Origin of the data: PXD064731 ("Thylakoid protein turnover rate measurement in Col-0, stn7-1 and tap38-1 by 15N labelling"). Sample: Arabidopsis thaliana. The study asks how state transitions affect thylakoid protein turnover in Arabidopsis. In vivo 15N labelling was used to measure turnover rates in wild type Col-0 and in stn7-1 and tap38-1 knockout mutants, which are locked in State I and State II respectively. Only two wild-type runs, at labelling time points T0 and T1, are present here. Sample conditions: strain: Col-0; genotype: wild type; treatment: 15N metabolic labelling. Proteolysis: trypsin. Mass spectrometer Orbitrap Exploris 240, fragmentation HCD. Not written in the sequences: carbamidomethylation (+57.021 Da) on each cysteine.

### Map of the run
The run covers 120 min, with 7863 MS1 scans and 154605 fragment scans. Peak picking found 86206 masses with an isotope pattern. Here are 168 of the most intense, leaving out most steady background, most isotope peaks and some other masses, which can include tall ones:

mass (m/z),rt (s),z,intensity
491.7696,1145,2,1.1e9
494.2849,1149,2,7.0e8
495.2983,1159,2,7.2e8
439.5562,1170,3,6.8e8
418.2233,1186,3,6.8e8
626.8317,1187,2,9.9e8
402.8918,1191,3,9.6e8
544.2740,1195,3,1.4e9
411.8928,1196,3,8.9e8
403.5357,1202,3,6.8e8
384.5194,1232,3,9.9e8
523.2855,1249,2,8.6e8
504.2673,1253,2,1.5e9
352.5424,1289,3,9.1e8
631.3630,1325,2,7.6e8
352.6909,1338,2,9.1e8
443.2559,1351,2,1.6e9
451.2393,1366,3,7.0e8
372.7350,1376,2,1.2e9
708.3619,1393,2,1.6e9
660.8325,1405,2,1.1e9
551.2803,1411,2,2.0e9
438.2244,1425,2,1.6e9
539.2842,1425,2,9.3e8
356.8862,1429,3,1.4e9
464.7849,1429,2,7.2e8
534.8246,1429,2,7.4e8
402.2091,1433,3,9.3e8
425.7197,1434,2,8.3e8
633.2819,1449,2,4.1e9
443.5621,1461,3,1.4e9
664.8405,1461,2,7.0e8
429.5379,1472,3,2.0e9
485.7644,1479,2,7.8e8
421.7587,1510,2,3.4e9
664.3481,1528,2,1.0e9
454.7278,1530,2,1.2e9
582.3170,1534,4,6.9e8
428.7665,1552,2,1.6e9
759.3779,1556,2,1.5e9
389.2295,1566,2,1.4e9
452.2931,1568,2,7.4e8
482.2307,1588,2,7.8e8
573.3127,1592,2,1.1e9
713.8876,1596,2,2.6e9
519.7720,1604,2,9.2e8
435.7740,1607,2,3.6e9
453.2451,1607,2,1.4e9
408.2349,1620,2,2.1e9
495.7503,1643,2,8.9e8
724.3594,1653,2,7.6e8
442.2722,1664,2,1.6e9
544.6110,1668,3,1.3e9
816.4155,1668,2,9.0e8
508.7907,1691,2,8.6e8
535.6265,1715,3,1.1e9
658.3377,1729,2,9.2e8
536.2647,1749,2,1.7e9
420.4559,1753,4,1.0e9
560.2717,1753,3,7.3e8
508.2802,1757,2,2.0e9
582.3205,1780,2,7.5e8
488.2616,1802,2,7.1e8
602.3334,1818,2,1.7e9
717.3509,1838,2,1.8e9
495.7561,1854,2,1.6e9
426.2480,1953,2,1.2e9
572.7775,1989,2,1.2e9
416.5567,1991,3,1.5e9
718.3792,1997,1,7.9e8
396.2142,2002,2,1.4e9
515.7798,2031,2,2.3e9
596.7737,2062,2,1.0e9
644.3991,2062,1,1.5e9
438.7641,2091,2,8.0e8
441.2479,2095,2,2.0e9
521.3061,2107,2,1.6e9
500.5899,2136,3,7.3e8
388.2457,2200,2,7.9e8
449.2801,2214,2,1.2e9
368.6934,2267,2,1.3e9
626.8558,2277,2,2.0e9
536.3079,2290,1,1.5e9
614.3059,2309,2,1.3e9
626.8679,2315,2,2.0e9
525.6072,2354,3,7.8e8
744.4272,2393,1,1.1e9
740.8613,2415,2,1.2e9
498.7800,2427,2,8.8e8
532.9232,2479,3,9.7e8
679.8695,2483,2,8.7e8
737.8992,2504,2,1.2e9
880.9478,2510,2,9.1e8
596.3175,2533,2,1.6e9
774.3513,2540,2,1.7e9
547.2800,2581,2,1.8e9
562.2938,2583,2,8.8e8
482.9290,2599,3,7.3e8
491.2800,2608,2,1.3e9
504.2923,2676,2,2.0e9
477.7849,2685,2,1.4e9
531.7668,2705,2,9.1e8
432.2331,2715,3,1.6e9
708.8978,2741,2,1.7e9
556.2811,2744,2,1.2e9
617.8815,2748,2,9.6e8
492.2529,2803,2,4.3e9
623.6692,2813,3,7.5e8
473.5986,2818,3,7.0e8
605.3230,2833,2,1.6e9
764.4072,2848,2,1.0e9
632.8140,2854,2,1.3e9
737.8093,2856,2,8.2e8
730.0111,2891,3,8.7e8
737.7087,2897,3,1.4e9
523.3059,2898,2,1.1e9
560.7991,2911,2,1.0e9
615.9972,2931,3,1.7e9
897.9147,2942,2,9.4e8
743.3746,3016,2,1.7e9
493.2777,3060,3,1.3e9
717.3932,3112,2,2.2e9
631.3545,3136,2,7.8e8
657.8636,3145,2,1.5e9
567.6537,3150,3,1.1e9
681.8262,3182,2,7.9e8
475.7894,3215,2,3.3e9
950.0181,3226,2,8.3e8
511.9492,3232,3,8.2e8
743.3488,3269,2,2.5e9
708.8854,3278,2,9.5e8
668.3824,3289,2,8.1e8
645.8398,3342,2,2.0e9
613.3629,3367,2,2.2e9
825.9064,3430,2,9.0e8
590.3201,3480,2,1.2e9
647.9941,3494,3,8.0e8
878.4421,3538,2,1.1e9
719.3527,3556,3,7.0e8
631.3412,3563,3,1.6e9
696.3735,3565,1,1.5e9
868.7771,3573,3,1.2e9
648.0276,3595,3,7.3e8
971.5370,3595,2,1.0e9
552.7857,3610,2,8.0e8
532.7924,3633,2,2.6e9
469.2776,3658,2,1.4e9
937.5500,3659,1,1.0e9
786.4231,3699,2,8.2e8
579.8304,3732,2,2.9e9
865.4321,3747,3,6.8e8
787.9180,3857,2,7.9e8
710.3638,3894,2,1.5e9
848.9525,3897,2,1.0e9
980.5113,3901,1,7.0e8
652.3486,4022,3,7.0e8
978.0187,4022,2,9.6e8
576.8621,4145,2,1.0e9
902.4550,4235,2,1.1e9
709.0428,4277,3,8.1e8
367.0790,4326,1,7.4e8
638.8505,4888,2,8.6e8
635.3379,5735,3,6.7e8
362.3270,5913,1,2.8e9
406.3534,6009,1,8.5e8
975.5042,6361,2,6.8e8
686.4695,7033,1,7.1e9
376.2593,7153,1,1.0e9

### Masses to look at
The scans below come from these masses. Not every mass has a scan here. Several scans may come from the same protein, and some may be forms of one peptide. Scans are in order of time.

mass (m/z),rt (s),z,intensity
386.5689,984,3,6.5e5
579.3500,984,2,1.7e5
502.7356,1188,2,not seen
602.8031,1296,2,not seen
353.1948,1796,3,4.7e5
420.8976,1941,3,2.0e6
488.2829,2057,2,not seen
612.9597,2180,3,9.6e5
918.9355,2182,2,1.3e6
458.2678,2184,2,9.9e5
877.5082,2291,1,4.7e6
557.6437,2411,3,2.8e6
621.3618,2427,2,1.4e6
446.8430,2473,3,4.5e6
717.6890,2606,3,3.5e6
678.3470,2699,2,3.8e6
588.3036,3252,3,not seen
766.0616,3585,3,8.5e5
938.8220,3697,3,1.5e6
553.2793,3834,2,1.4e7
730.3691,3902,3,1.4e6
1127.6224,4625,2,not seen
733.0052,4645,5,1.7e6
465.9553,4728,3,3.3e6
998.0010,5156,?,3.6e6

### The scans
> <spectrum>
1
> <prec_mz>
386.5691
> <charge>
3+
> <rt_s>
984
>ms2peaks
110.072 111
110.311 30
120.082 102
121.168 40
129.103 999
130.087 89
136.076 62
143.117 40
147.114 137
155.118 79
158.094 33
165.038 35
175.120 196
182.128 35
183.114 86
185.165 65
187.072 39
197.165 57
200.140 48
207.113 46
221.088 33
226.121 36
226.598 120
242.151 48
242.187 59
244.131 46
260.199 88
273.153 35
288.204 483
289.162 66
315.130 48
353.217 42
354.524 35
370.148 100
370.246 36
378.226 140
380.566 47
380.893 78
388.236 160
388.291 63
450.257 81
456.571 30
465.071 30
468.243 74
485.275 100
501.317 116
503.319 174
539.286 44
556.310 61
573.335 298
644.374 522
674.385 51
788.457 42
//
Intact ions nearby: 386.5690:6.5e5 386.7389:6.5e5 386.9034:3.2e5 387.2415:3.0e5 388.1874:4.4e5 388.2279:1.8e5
Plausible peptides:
- KLQGEVDKLK, probability 99%
Assignments: 129.103 [y1-H2O]; 130.087 [y1-NH3]; 147.114 [y1]; 242.187 [b2]; 260.199 [y2]; 353.217 [b3-NH3]; 370.246 [b3]; 380.566 [p-H2O^3]; 380.893 [p-NH3^3]; 388.291 [y3]; 503.319 [y4]; 539.286 [b5-NH3]; 556.310 [b5]; 788.457 [y7]

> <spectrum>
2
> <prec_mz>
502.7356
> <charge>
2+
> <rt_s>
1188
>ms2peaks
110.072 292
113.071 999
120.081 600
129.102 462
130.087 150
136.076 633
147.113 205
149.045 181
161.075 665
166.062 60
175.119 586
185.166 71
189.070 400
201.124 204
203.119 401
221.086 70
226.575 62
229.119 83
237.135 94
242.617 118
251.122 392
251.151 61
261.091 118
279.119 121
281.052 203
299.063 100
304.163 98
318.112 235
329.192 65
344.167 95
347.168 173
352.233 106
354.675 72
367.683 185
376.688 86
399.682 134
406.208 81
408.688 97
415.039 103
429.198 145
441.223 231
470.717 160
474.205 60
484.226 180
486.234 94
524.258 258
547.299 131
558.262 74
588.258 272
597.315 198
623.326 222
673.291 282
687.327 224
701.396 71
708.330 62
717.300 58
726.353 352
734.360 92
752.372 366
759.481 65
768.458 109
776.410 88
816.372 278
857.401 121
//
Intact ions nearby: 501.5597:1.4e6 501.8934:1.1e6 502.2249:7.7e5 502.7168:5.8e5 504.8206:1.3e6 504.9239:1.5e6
Plausible peptides:
- FMELHGDR, probability 99%
Assignments: 110.072 [imm. H]; 120.081 [imm. F]; 175.119 [y1]; 242.617 [y4^2]; 251.122 [a2]; 279.119 [b2]; 347.168 [y3]; 354.675 [y6-H2O^2]; 429.198 [y7^2]; 484.226 [y4]; 597.315 [y5]; 726.353 [y6]; 857.401 [y7]

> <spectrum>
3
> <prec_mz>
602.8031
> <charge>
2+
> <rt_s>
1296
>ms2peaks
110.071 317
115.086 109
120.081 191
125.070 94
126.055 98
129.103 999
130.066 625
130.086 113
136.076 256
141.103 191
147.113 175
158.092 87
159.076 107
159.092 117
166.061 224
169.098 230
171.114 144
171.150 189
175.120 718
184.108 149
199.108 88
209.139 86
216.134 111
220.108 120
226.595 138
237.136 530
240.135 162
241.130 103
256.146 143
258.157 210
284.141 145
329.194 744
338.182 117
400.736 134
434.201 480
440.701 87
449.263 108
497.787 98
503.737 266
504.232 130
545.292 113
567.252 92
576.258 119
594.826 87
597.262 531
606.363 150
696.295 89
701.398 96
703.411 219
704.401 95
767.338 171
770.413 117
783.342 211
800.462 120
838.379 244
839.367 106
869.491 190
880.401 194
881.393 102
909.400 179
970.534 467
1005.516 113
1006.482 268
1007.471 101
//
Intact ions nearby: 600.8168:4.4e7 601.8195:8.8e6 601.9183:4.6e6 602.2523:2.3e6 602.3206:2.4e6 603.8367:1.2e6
Plausible peptides:
- VVPAAAEMSSSR, probability 99%
Assignments: 158.092 [y1-NH3]; 171.150 [a2]; 175.120 [y1]; 503.737 [y10^2]; 567.252 [y5]; 696.295 [y6]; 767.338 [y7]; 838.379 [y8]; 909.400 [y9]; 1006.482 [y10]

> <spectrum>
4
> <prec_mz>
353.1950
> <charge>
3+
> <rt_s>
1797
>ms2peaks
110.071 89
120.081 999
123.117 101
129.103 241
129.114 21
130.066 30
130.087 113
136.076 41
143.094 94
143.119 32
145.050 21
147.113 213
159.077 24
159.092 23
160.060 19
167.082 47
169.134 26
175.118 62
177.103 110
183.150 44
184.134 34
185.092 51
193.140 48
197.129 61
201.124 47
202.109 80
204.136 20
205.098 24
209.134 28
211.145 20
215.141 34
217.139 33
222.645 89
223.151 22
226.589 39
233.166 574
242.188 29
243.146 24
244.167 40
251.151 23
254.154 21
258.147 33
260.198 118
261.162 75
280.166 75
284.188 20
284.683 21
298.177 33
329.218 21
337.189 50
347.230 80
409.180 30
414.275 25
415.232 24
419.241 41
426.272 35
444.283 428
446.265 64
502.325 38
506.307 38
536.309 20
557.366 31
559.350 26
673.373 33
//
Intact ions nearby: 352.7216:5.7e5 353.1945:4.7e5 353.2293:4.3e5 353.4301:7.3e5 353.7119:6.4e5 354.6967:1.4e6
Plausible peptides:
- LDGVHIFEK, probability 95%
Assignments: 110.071 [imm. H]; 120.081 [imm. F]; 129.103 [y1-H2O]; 130.066 [y2-NH3^2]; 130.087 [y1-NH3]; 147.113 [y1]; 201.124 [a2]; 258.147 [a3]; 337.189 [y5^2]; 415.232 [y7^2]; 536.309 [y4]; 673.373 [y5]

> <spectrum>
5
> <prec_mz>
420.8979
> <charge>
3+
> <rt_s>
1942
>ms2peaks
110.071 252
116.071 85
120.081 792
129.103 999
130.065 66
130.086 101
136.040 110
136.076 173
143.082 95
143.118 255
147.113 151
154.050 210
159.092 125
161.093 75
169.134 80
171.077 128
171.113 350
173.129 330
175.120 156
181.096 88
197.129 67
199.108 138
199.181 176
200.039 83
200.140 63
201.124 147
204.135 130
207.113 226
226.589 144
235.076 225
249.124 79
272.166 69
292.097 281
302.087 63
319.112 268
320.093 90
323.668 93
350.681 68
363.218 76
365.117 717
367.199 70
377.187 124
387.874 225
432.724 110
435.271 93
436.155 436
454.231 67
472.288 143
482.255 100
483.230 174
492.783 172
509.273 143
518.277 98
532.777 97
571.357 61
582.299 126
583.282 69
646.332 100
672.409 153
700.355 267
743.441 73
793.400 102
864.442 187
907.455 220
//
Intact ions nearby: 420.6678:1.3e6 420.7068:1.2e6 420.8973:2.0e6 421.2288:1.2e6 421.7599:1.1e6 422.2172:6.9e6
Plausible peptides:
- VPTVAFHFTGGK, probability 99%
Assignments: 110.071 [imm. H]; 120.081 [imm. F]; 129.103 [y1-H2O]; 130.086 [y1-NH3]; 147.113 [y1]; 169.134 [a2]; 197.129 [b2]; 204.135 [y2]; 323.668 [y6^2]; 387.874 [y11^3]; 432.724 [y8^2]; 482.255 [y9^2]; 509.273 [y5]; 532.777 [y10^2]; 646.332 [y6]; 793.400 [y7]; 864.442 [y8]
Another precursor seems to contribute: VATVSLPR (2+, m/z 421.76): 171.113 [b2]; 175.120 [y1]; 472.288 [y4]; 571.357 [y5]; 672.409 [y6]; 743.441 [y7]

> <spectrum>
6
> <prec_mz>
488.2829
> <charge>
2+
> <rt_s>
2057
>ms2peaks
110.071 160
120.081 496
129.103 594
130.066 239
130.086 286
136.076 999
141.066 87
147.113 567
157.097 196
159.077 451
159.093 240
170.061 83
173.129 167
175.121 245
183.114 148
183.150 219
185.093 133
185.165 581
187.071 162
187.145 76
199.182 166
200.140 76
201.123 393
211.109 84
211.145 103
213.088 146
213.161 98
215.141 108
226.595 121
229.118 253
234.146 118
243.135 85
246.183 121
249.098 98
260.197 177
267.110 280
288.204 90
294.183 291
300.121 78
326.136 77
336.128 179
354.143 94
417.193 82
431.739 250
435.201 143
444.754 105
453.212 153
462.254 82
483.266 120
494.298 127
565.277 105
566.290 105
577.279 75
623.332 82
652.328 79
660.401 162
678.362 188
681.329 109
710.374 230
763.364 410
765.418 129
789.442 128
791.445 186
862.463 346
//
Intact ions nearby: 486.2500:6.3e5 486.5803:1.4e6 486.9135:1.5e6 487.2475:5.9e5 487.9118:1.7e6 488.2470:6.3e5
Plausible peptides:
- ISDFPAVVK, probability 85%
Assignments: 120.081 [imm. F]; 129.103 [y1-H2O]; 130.086 [y1-NH3]; 147.113 [y1]; 173.129 [a2]; 183.114 [b2-H2O]; 201.123 [b2]; 246.183 [y2]; 431.739 [y8^2]; 660.401 [y6]; 862.463 [y8]
Another precursor seems to contribute: EHSVIDASETVFK (3+, m/z 487.91): 267.110 [b2]; 294.183 [y2]; 354.143 [b3]; 453.212 [b4]; 494.298 [y4]; 566.290 [b5]; 710.374 [y6]

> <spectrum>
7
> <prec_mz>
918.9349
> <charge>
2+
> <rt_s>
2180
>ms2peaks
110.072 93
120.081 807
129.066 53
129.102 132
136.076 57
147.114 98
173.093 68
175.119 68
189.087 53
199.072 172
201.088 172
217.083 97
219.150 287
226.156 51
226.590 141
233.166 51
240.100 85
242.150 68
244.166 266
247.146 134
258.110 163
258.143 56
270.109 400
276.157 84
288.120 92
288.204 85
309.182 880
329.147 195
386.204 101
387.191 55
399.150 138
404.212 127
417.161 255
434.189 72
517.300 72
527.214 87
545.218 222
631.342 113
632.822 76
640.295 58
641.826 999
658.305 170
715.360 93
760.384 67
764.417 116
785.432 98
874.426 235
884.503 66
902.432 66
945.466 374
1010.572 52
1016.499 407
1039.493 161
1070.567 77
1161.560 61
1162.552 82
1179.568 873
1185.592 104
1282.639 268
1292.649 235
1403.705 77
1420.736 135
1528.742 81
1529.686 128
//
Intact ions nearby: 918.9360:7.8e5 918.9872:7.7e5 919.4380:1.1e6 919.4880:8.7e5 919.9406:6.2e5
Plausible peptides:
- DTAEQIYAANENLQEK, probability 99%
Assignments: 129.102 [y1-H2O]; 136.076 [imm. Y]; 147.114 [y1]; 173.093 [int. TA]; 189.087 [a2]; 199.072 [b2-H2O]; 201.088 [int. AE]; 217.083 [b2]; 240.100 [int. EQ-H2O]; 242.150 [int. QI]; 258.110 [int. EQ]; 258.143 [y2-H2O]; 270.109 [b3-H2O]; 276.157 [y2]; 288.120 [b3]; 329.147 [int. AEQ]; 386.204 [y3-H2O]; 387.191 [y3-NH3]; 399.150 [b4-H2O]; 404.212 [y3]; 417.161 [b4]; 517.300 [y4]; 527.214 [b5-H2O]; 545.218 [b5]; 631.342 [y5]; 640.295 [b6-H2O]; 658.305 [b6]; 760.384 [y6]; 874.426 [y7]; 945.466 [y8]; 1016.499 [y9]; 1161.560 [y10-H2O]; 1162.552 [y10-NH3]; 1179.568 [y10]; 1292.649 [y11]; 1403.705 [y12-NH3]

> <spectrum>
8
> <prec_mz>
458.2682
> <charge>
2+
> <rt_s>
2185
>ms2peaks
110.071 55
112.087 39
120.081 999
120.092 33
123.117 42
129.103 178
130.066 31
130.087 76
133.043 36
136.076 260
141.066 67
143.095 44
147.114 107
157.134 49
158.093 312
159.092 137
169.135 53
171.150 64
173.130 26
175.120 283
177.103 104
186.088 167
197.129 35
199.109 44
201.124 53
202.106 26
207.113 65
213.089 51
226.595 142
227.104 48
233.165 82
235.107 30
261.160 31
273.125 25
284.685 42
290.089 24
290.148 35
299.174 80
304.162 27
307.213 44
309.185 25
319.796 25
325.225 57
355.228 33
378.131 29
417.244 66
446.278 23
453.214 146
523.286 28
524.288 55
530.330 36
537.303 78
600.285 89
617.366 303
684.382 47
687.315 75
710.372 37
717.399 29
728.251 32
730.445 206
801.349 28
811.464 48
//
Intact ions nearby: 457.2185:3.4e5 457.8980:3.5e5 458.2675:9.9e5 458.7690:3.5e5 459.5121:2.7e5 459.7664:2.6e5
Plausible peptides:
- NALSILER, probability 99%
Assignments: 112.087 [imm. R-NH3]; 158.093 [a2]; 175.120 [y1]; 186.088 [b2]; 299.174 [b3]; 304.162 [y2]; 309.185 [y5^2]; 417.244 [y3]; 530.330 [y4]; 617.366 [y5]; 730.445 [y6]

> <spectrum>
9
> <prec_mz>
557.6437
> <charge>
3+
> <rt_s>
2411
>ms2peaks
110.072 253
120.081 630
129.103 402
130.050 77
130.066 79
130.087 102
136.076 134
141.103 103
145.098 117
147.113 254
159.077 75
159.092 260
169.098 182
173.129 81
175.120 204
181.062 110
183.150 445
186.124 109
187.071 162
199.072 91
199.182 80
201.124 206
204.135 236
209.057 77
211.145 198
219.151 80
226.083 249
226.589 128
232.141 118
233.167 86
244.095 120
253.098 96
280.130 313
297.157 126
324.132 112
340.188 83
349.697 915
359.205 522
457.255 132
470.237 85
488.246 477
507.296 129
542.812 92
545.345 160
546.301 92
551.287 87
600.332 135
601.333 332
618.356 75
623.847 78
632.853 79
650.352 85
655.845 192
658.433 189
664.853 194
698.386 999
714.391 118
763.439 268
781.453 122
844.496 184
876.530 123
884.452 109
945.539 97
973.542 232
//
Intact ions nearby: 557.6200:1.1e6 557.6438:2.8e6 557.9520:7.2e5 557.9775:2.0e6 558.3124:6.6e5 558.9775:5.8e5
Plausible peptides:
- KIGVFIEGEPIEPSR, probability 99%
Assignments: 120.081 [imm. F]; 141.103 [b3-H2O^2]; 159.077 [int. EG-CO]; 175.120 [y1]; 183.150 [int. PI-CO]; 187.071 [int. EG]; 211.145 [int. PI]; 340.188 [int. EPI]; 349.697 [y6^2]; 359.205 [y3]; 470.237 [y4-H2O]; 488.246 [y4]; 545.345 [b5]; 601.333 [y5]; 658.433 [b6]; 698.386 [y6]; 844.496 [b8]; 884.452 [y8]; 945.539 [a9]; 973.542 [b9]

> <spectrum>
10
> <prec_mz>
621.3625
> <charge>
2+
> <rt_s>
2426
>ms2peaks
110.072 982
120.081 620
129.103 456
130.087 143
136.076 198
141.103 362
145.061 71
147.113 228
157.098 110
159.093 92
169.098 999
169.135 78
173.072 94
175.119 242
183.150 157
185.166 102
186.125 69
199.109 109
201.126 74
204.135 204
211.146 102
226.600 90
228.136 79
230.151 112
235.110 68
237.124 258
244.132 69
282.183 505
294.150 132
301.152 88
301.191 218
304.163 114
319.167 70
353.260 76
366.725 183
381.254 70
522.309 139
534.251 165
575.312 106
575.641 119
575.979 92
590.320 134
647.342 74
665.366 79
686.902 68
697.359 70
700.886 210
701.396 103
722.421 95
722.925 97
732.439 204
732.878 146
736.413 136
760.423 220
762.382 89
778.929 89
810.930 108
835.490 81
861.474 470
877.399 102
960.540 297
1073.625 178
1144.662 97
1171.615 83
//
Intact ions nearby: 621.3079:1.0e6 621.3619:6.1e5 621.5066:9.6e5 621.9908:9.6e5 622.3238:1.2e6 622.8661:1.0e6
Plausible peptides:
- PAIVTGIGTIDGK, probability 99%
Assignments: 129.103 [y1-H2O]; 130.087 [y1-NH3]; 141.103 [a2]; 147.113 [y1]; 169.098 [b2]; 186.125 [y2-H2O]; 204.135 [y2]; 228.136 [int. GIG]; 282.183 [b3]; 301.152 [y3-H2O]; 381.254 [b4]; 590.320 [y6]; 760.423 [y8]; 861.474 [y9]; 960.540 [y10]; 1073.625 [y11]; 1144.662 [y12]

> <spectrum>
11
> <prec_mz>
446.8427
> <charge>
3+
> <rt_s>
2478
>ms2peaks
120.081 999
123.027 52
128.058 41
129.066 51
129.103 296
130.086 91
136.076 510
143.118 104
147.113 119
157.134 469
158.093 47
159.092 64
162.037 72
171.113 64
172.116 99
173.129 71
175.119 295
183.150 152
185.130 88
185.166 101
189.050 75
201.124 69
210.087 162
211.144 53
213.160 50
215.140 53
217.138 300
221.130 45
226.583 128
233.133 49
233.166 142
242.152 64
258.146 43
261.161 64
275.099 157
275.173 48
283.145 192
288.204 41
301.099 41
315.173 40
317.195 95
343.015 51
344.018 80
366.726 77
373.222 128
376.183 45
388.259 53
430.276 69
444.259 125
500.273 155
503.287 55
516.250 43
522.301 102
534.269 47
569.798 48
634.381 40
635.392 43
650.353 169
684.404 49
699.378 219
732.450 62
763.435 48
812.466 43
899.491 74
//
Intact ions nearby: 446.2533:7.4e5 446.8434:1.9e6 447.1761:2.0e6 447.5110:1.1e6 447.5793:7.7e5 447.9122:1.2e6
Plausible peptides: none found

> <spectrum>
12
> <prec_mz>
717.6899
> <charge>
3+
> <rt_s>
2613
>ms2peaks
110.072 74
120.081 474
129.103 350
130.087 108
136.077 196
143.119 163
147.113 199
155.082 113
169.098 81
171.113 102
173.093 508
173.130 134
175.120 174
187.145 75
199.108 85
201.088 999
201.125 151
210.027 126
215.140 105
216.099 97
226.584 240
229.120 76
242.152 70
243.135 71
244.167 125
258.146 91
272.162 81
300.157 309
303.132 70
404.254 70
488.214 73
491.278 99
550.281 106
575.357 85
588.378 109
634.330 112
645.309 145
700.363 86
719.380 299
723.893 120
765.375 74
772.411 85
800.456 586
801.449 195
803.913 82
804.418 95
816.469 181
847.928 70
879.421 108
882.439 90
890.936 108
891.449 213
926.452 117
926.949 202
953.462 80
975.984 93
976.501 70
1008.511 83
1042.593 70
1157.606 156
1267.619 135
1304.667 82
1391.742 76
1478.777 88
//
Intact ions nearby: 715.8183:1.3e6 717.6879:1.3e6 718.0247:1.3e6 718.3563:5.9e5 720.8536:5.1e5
Plausible peptides:
- AEVASSGASSFDELPDALKEK, probability 99%
Assignments: 120.081 [imm. F]; 129.103 [y1-H2O]; 130.087 [y1-NH3]; 143.119 [int. VA-CO]; 147.113 [y1]; 171.113 [int. VA]; 173.093 [a2]; 201.088 [b2]; 201.125 [int. EV-CO]; 215.140 [int. EL-CO]; 216.099 [int. SGA]; 229.120 [int. EV]; 243.135 [int. EL]; 258.146 [y2-H2O]; 272.162 [a3]; 300.157 [b3]; 303.132 [int. ASSG]; 404.254 [y3]; 588.378 [y5]; 800.456 [y7]; 803.913 [y15^2]; 804.418 [y15^2 M+1]; 890.936 [y17^2]; 926.452 [y18^2]; 926.949 [y18^2 M+1]; 975.984 [y19^2]; 1042.593 [y9]; 1157.606 [y10]; 1304.667 [y11]

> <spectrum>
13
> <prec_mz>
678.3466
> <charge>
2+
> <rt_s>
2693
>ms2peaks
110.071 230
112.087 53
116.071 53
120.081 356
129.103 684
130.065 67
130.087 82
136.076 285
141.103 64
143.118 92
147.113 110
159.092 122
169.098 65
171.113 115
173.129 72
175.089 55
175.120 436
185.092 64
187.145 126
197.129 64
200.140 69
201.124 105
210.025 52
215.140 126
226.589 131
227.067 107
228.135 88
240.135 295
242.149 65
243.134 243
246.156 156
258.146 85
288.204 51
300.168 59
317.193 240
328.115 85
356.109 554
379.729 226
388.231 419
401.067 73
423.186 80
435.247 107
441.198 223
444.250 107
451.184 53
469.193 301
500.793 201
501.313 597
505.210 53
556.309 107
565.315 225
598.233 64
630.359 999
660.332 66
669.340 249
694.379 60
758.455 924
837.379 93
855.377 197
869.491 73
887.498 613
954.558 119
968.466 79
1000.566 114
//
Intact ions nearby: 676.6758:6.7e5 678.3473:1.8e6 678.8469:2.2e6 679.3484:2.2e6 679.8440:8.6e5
Plausible peptides:
- (-17.03)-QDELEKELAAAR, probability 99%
Assignments: 112.087 [imm. R-NH3]; 175.120 [y1]; 215.140 [int. EL-CO]; 227.067 [b2]; 240.135 [int. EK-H2O]; 243.134 [int. EL]; 246.156 [y2]; 258.146 [int. EK]; 300.168 [y3-NH3]; 317.193 [y3]; 328.115 [a3]; 356.109 [b3]; 379.729 [y7^2]; 388.231 [y4]; 435.247 [y8-H2O^2]; 441.198 [a4]; 444.250 [y8^2]; 451.184 [b4-H2O]; 469.193 [b4]; 500.793 [y9^2]; 501.313 [y5]; 556.309 [y10-H2O^2]; 565.315 [y10^2]; 598.233 [b5]; 630.359 [y6]; 669.340 [p-H2O^2]; 758.455 [y7]; 837.379 [b7-H2O]; 855.377 [b7]; 869.491 [y8-H2O]; 887.498 [y8]; 968.466 [b8]; 1000.566 [y9]

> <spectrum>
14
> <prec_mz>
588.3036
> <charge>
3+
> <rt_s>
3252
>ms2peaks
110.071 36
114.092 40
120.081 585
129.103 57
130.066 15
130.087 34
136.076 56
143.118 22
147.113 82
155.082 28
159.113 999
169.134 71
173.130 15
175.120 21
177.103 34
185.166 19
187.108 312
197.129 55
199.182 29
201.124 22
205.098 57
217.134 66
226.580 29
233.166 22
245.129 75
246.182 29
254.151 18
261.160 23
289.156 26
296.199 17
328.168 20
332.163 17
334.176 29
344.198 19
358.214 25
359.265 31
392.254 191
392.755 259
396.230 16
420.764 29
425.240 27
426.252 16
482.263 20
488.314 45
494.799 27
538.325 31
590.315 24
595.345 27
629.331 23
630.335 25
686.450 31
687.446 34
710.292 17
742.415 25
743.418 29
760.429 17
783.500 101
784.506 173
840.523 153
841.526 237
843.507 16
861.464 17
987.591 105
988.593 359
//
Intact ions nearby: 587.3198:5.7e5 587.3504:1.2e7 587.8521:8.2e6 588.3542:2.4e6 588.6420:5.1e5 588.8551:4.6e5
Relative to scan 10, this peptide measures about 521.18 Da heavier. Recurring here: that scan's y1, y6, y8 and y9.
Plausible peptides:
- AGYDDPAIVTGIGTIDGK, probability 60%
Assignments: 129.103 [y1-H2O]; 130.087 [y1-NH3]; 136.076 [imm. Y]; 147.113 [y1]; 187.108 [y2-NH3]; 590.315 [y6]; 742.415 [y8-H2O]; 760.429 [y8]; 861.464 [y9]
Another precursor seems to contribute: SVFGPVVEIVK (2+, m/z 587.35): 246.182 [y2]; 334.176 [b3]; 359.265 [y3]; 783.500 [y7]; 840.523 [y8]; 987.591 [y9]

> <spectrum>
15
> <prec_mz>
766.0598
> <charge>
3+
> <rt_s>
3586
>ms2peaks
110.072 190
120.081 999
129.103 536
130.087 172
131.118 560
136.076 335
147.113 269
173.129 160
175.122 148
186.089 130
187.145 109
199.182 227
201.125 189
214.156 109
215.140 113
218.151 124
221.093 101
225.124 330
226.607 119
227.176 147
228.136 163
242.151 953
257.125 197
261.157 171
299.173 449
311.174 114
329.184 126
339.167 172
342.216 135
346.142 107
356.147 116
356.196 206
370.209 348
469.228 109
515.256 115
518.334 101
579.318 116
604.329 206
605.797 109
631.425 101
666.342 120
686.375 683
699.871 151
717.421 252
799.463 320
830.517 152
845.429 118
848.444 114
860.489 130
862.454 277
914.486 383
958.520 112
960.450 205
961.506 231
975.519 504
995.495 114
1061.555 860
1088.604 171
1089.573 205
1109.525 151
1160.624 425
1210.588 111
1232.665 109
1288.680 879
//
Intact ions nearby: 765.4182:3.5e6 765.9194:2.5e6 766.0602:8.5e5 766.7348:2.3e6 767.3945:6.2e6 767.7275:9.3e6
Plausible peptides:
- KMANETGLDFTEQIITLENK as its M+1 isotope, probability 80%
- KMANETGLDFTEQ(+0.98)IITLENK, probability 10%
The 1 Da shift has two readings: isotope or deamidation.
Assignments for the first candidate: 120.081 [imm. F]; 129.103 [y1-H2O]; 130.087 [y1-NH3]; 147.113 [y1]; 261.157 [y2]; 604.329 [y5]; 717.421 [y6]; 845.429 [b8]; 960.450 [b9]

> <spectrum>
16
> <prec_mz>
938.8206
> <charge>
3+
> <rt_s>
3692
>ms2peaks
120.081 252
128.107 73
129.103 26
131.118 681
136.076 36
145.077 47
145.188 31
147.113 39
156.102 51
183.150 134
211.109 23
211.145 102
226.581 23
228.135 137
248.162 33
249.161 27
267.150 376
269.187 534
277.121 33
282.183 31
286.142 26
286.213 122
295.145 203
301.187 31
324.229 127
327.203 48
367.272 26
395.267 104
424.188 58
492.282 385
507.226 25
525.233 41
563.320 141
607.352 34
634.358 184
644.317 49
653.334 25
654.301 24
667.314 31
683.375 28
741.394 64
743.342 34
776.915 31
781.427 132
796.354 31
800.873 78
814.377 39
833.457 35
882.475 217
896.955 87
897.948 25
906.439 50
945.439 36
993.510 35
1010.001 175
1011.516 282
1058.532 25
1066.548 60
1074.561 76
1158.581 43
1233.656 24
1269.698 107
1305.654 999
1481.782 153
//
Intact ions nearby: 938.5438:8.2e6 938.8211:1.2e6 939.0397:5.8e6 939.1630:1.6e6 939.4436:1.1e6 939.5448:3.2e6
Plausible peptides:
- LNVADGIIPEPLGGAHADPSWTSQQIK, probability 90%
Assignments: 129.103 [y1-H2O]; 147.113 [y1]; 211.109 [b2-NH3]; 228.135 [b2]; 327.203 [b3]; 683.375 [b7]; 896.955 [y17^2]; 1010.001 [y19^2]; 1066.548 [y20^2]; 1074.561 [y9]

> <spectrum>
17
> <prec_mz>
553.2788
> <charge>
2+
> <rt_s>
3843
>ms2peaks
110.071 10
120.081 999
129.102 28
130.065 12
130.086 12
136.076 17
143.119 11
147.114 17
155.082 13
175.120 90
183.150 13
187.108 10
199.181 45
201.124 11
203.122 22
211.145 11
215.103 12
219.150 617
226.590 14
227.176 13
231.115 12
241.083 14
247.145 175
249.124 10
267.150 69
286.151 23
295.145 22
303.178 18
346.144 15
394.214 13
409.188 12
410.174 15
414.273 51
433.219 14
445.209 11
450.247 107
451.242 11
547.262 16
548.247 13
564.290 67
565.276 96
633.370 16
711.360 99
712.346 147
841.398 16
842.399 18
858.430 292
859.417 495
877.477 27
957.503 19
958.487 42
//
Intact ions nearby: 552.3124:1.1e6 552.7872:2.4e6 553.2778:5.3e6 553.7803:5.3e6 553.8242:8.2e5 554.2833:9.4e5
Plausible peptides:
- VFFFFDQR, probability 80%
- VFFFDFQR, probability 20%
Two adjacent residues could be the other way round.
Assignments for the first candidate: 120.081 [imm. F]; 175.120 [y1]; 219.150 [a2]; 247.145 [b2]; 267.150 [int. FF-CO]; 286.151 [y2-NH3]; 295.145 [int. FF]; 303.178 [y2]; 394.214 [b3]; 410.174 [int. FFD]; 547.262 [y4-H2O]; 548.247 [y4-NH3]; 565.276 [y4]; 712.346 [y5]; 841.398 [y6-H2O]; 859.417 [y6]

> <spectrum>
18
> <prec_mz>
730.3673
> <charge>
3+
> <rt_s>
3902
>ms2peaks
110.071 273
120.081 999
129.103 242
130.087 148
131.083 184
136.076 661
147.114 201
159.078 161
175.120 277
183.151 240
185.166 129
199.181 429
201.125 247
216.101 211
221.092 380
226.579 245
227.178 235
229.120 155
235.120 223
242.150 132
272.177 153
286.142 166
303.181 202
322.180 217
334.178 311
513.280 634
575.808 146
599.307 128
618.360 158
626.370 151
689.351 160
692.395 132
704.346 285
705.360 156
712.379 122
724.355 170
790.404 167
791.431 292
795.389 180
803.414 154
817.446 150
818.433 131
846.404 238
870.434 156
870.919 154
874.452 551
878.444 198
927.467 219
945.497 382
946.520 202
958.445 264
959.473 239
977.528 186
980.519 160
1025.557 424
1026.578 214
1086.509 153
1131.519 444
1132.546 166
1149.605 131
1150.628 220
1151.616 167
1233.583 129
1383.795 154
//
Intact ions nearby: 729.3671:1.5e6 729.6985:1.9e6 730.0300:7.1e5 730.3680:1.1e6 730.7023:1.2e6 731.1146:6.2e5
Plausible peptides:
- SASDKEVEIGDLAGLAEDLEK, probability 90%
Assignments: 129.103 [y1-H2O]; 130.087 [y1-NH3]; 131.083 [a2]; 147.114 [y1]; 159.078 [b2]; 242.150 [int. LAG]; 286.142 [int. IGD]; 704.346 [y6]; 724.355 [p-H2O^3]; 817.446 [y7]; 846.404 [b8]; 874.452 [y8]; 927.467 [y9-H2O]; 945.497 [y9]; 959.473 [b9]; 1131.519 [b11]

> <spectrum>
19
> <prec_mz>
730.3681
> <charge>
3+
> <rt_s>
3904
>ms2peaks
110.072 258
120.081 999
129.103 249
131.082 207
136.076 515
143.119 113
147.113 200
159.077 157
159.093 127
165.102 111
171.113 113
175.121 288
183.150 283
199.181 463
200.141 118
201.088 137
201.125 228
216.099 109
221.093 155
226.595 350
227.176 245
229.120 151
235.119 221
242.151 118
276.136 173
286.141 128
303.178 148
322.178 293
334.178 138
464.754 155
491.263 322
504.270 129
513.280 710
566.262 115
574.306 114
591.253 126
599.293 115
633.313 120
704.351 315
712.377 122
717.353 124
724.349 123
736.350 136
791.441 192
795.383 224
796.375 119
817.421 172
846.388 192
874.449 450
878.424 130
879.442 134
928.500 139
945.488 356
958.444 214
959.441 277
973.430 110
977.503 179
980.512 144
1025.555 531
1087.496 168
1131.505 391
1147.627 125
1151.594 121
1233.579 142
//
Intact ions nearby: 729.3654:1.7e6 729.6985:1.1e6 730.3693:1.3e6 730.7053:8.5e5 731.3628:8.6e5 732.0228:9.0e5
The same precursor as scan 18 and at about the same time. Shared peaks include that scan's b2, b8, b11, y1, y6, y8 and y9.
Plausible peptides:
- SASDKEVEIGDLAGLAEDLEK, probability 99%
Assignments: 129.103 [y1-H2O]; 131.082 [a2]; 147.113 [y1]; 159.077 [b2]; 242.151 [int. LAG]; 286.141 [int. IGD]; 504.270 [y4]; 566.262 [b11^2]; 633.313 [y5]; 704.351 [y6]; 717.353 [b7]; 817.421 [y7]; 846.388 [b8]; 874.449 [y8]; 945.488 [y9]; 1131.505 [b11]

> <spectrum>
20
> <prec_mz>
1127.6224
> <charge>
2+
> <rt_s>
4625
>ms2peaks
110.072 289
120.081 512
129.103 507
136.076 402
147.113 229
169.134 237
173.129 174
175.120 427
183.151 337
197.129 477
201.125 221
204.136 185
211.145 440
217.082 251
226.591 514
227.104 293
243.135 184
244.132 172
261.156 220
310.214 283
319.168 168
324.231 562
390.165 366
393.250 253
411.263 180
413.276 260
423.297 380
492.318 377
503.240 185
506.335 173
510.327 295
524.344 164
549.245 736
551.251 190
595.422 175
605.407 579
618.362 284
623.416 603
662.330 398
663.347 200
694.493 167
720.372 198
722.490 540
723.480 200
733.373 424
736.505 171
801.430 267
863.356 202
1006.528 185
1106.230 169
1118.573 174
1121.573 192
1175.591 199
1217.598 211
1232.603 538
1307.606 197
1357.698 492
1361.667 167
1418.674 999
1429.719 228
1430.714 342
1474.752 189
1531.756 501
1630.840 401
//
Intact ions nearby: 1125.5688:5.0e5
Plausible peptides:
- VPILSIVIGEGGSGGALAIGCANK as its M+1 isotope, probability 99%
Assignments: 129.103 [y1-H2O]; 147.113 [y1]; 169.134 [a2]; 173.129 [int. LS-CO]; 183.151 [int. PI-CO]; 197.129 [b2]; 201.125 [int. LS]; 211.145 [int. PI]; 244.132 [y2-NH3]; 261.156 [y2]; 310.214 [b3]; 324.231 [int. PIL]; 411.263 [int. PILS]; 413.276 [int. LSIV]; 423.297 [b4]; 492.318 [b5-H2O]; 510.327 [b5]; 524.344 [int. PILSI]; 549.245 [y5]; 595.422 [a6]; 605.407 [b6-H2O]; 623.416 [b6]; 662.330 [y6]; 694.493 [a7]; 722.490 [b7]; 733.373 [y7]; 1118.573 [y12]; 1175.591 [y13]; 1232.603 [y14]; 1361.667 [y15]; 1418.674 [y16]; 1531.756 [y17]; 1630.840 [y18]

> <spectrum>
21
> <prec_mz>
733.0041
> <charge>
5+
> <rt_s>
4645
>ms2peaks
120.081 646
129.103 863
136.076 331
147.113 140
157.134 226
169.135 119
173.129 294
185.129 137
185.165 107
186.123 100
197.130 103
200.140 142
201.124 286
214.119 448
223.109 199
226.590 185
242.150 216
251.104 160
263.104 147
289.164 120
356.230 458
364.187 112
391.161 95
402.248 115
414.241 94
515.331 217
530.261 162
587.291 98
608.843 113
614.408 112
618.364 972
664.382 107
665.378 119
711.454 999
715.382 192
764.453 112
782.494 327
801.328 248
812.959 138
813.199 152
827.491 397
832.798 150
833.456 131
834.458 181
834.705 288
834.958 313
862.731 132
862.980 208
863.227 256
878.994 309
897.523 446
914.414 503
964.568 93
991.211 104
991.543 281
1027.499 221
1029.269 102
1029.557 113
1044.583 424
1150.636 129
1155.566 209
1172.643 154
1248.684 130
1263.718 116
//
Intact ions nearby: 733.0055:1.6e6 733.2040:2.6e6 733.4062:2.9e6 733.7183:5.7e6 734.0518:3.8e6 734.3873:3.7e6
Plausible peptides:
- GGVLSYLAEFKPLGDTQKPVTLDFEKPLVELEK, probability 60%
Assignments: 120.081 [imm. F]; 129.103 [y1-H2O]; 136.076 [imm. Y]; 147.113 [y1]; 186.123 [a3]; 214.119 [b3]; 827.491 [y7]; 832.798 [y22^3]; 878.994 [y15^2]; 991.211 [y26^3]; 991.543 [y26^3 M+1]; 1248.684 [y22^2]

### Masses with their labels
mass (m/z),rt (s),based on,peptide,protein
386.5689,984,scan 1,KLQGEVDKLK,CAC3
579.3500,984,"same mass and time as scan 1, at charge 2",KLQGEVDKLK,CAC3
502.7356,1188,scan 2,FMELHGDR,CAC3
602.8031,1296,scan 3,VVPAAAEMSSSR,Tetratricopeptide SHNi-TPR domain-containing protein (A0A654FW96)
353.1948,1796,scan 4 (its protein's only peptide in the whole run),LDGVHIFEK,hypothetical protein (A0A384KBC8) (rests on one peptide)
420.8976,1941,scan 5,VPTVAFHFTGGK,ASPG1
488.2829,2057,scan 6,ISDFPAVVK,SWI3C
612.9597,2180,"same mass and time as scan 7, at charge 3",DTAEQIYAANENLQEK,CAC3
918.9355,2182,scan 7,DTAEQIYAANENLQEK,CAC3
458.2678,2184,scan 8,NALSILER,Tetratricopeptide SHNi-TPR domain-containing protein (A0A654FW96)
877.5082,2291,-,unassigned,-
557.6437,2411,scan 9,KIGVFIEGEPIEPSR,CAC3
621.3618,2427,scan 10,PAIVTGIGTIDGK,CAC3
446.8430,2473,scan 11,unassigned,-
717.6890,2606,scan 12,AEVASSGASSFDELPDALKEK,CAC3
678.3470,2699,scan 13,(-17.03)-QDELEKELAAAR,CAC3
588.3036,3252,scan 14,AGYDDPAIVTGIGTIDGK (uncertain),"CAC3, if the peptide is right"
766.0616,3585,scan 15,KMANETGLDFTEQIITLENK as its M+1 isotope (uncertain),CAC3
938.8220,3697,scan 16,LNVADGIIPEPLGGAHADPSWTSQQIK,CAC3
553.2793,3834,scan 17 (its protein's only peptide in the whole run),VFFFFDQR (uncertain),"T4O12.19 (Q9LQS0), if the peptide is right (rests on one peptide)"
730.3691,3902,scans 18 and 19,SASDKEVEIGDLAGLAEDLEK,Tetratricopeptide SHNi-TPR domain-containing protein (A0A654FW96)
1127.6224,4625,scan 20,VPILSIVIGEGGSGGALAIGCANK as its M+1 isotope,CAC3
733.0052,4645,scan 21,GGVLSYLAEFKPLGDTQKPVTLDFEKPLVELEK (uncertain),"CAC3, if the peptide is right"
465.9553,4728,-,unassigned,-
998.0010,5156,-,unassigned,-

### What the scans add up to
- Scans 1, 2, 7, 9, 10, 12, 13, 15, 16 and 20: 10 peptides of Acetyl-coenzyme A carboxylase carboxyl transferase subunit alpha, chloroplastic (CAC3, Q9LD43). These scans cover residues 116-135, 175-182, 188-200, 282-305, 350-376, 404-418, 434-443, 584-604, 636-651 and 723-734 of its 769 residues. Scans 14 and 21 may belong here too.
- Scans 3, 8, 18 and 19: 3 peptides of Tetratricopeptide SHNi-TPR domain-containing protein (At4g37210, A0A654FW96). These scans cover residues 265-272, 354-374 and 407-418 of its 492 residues.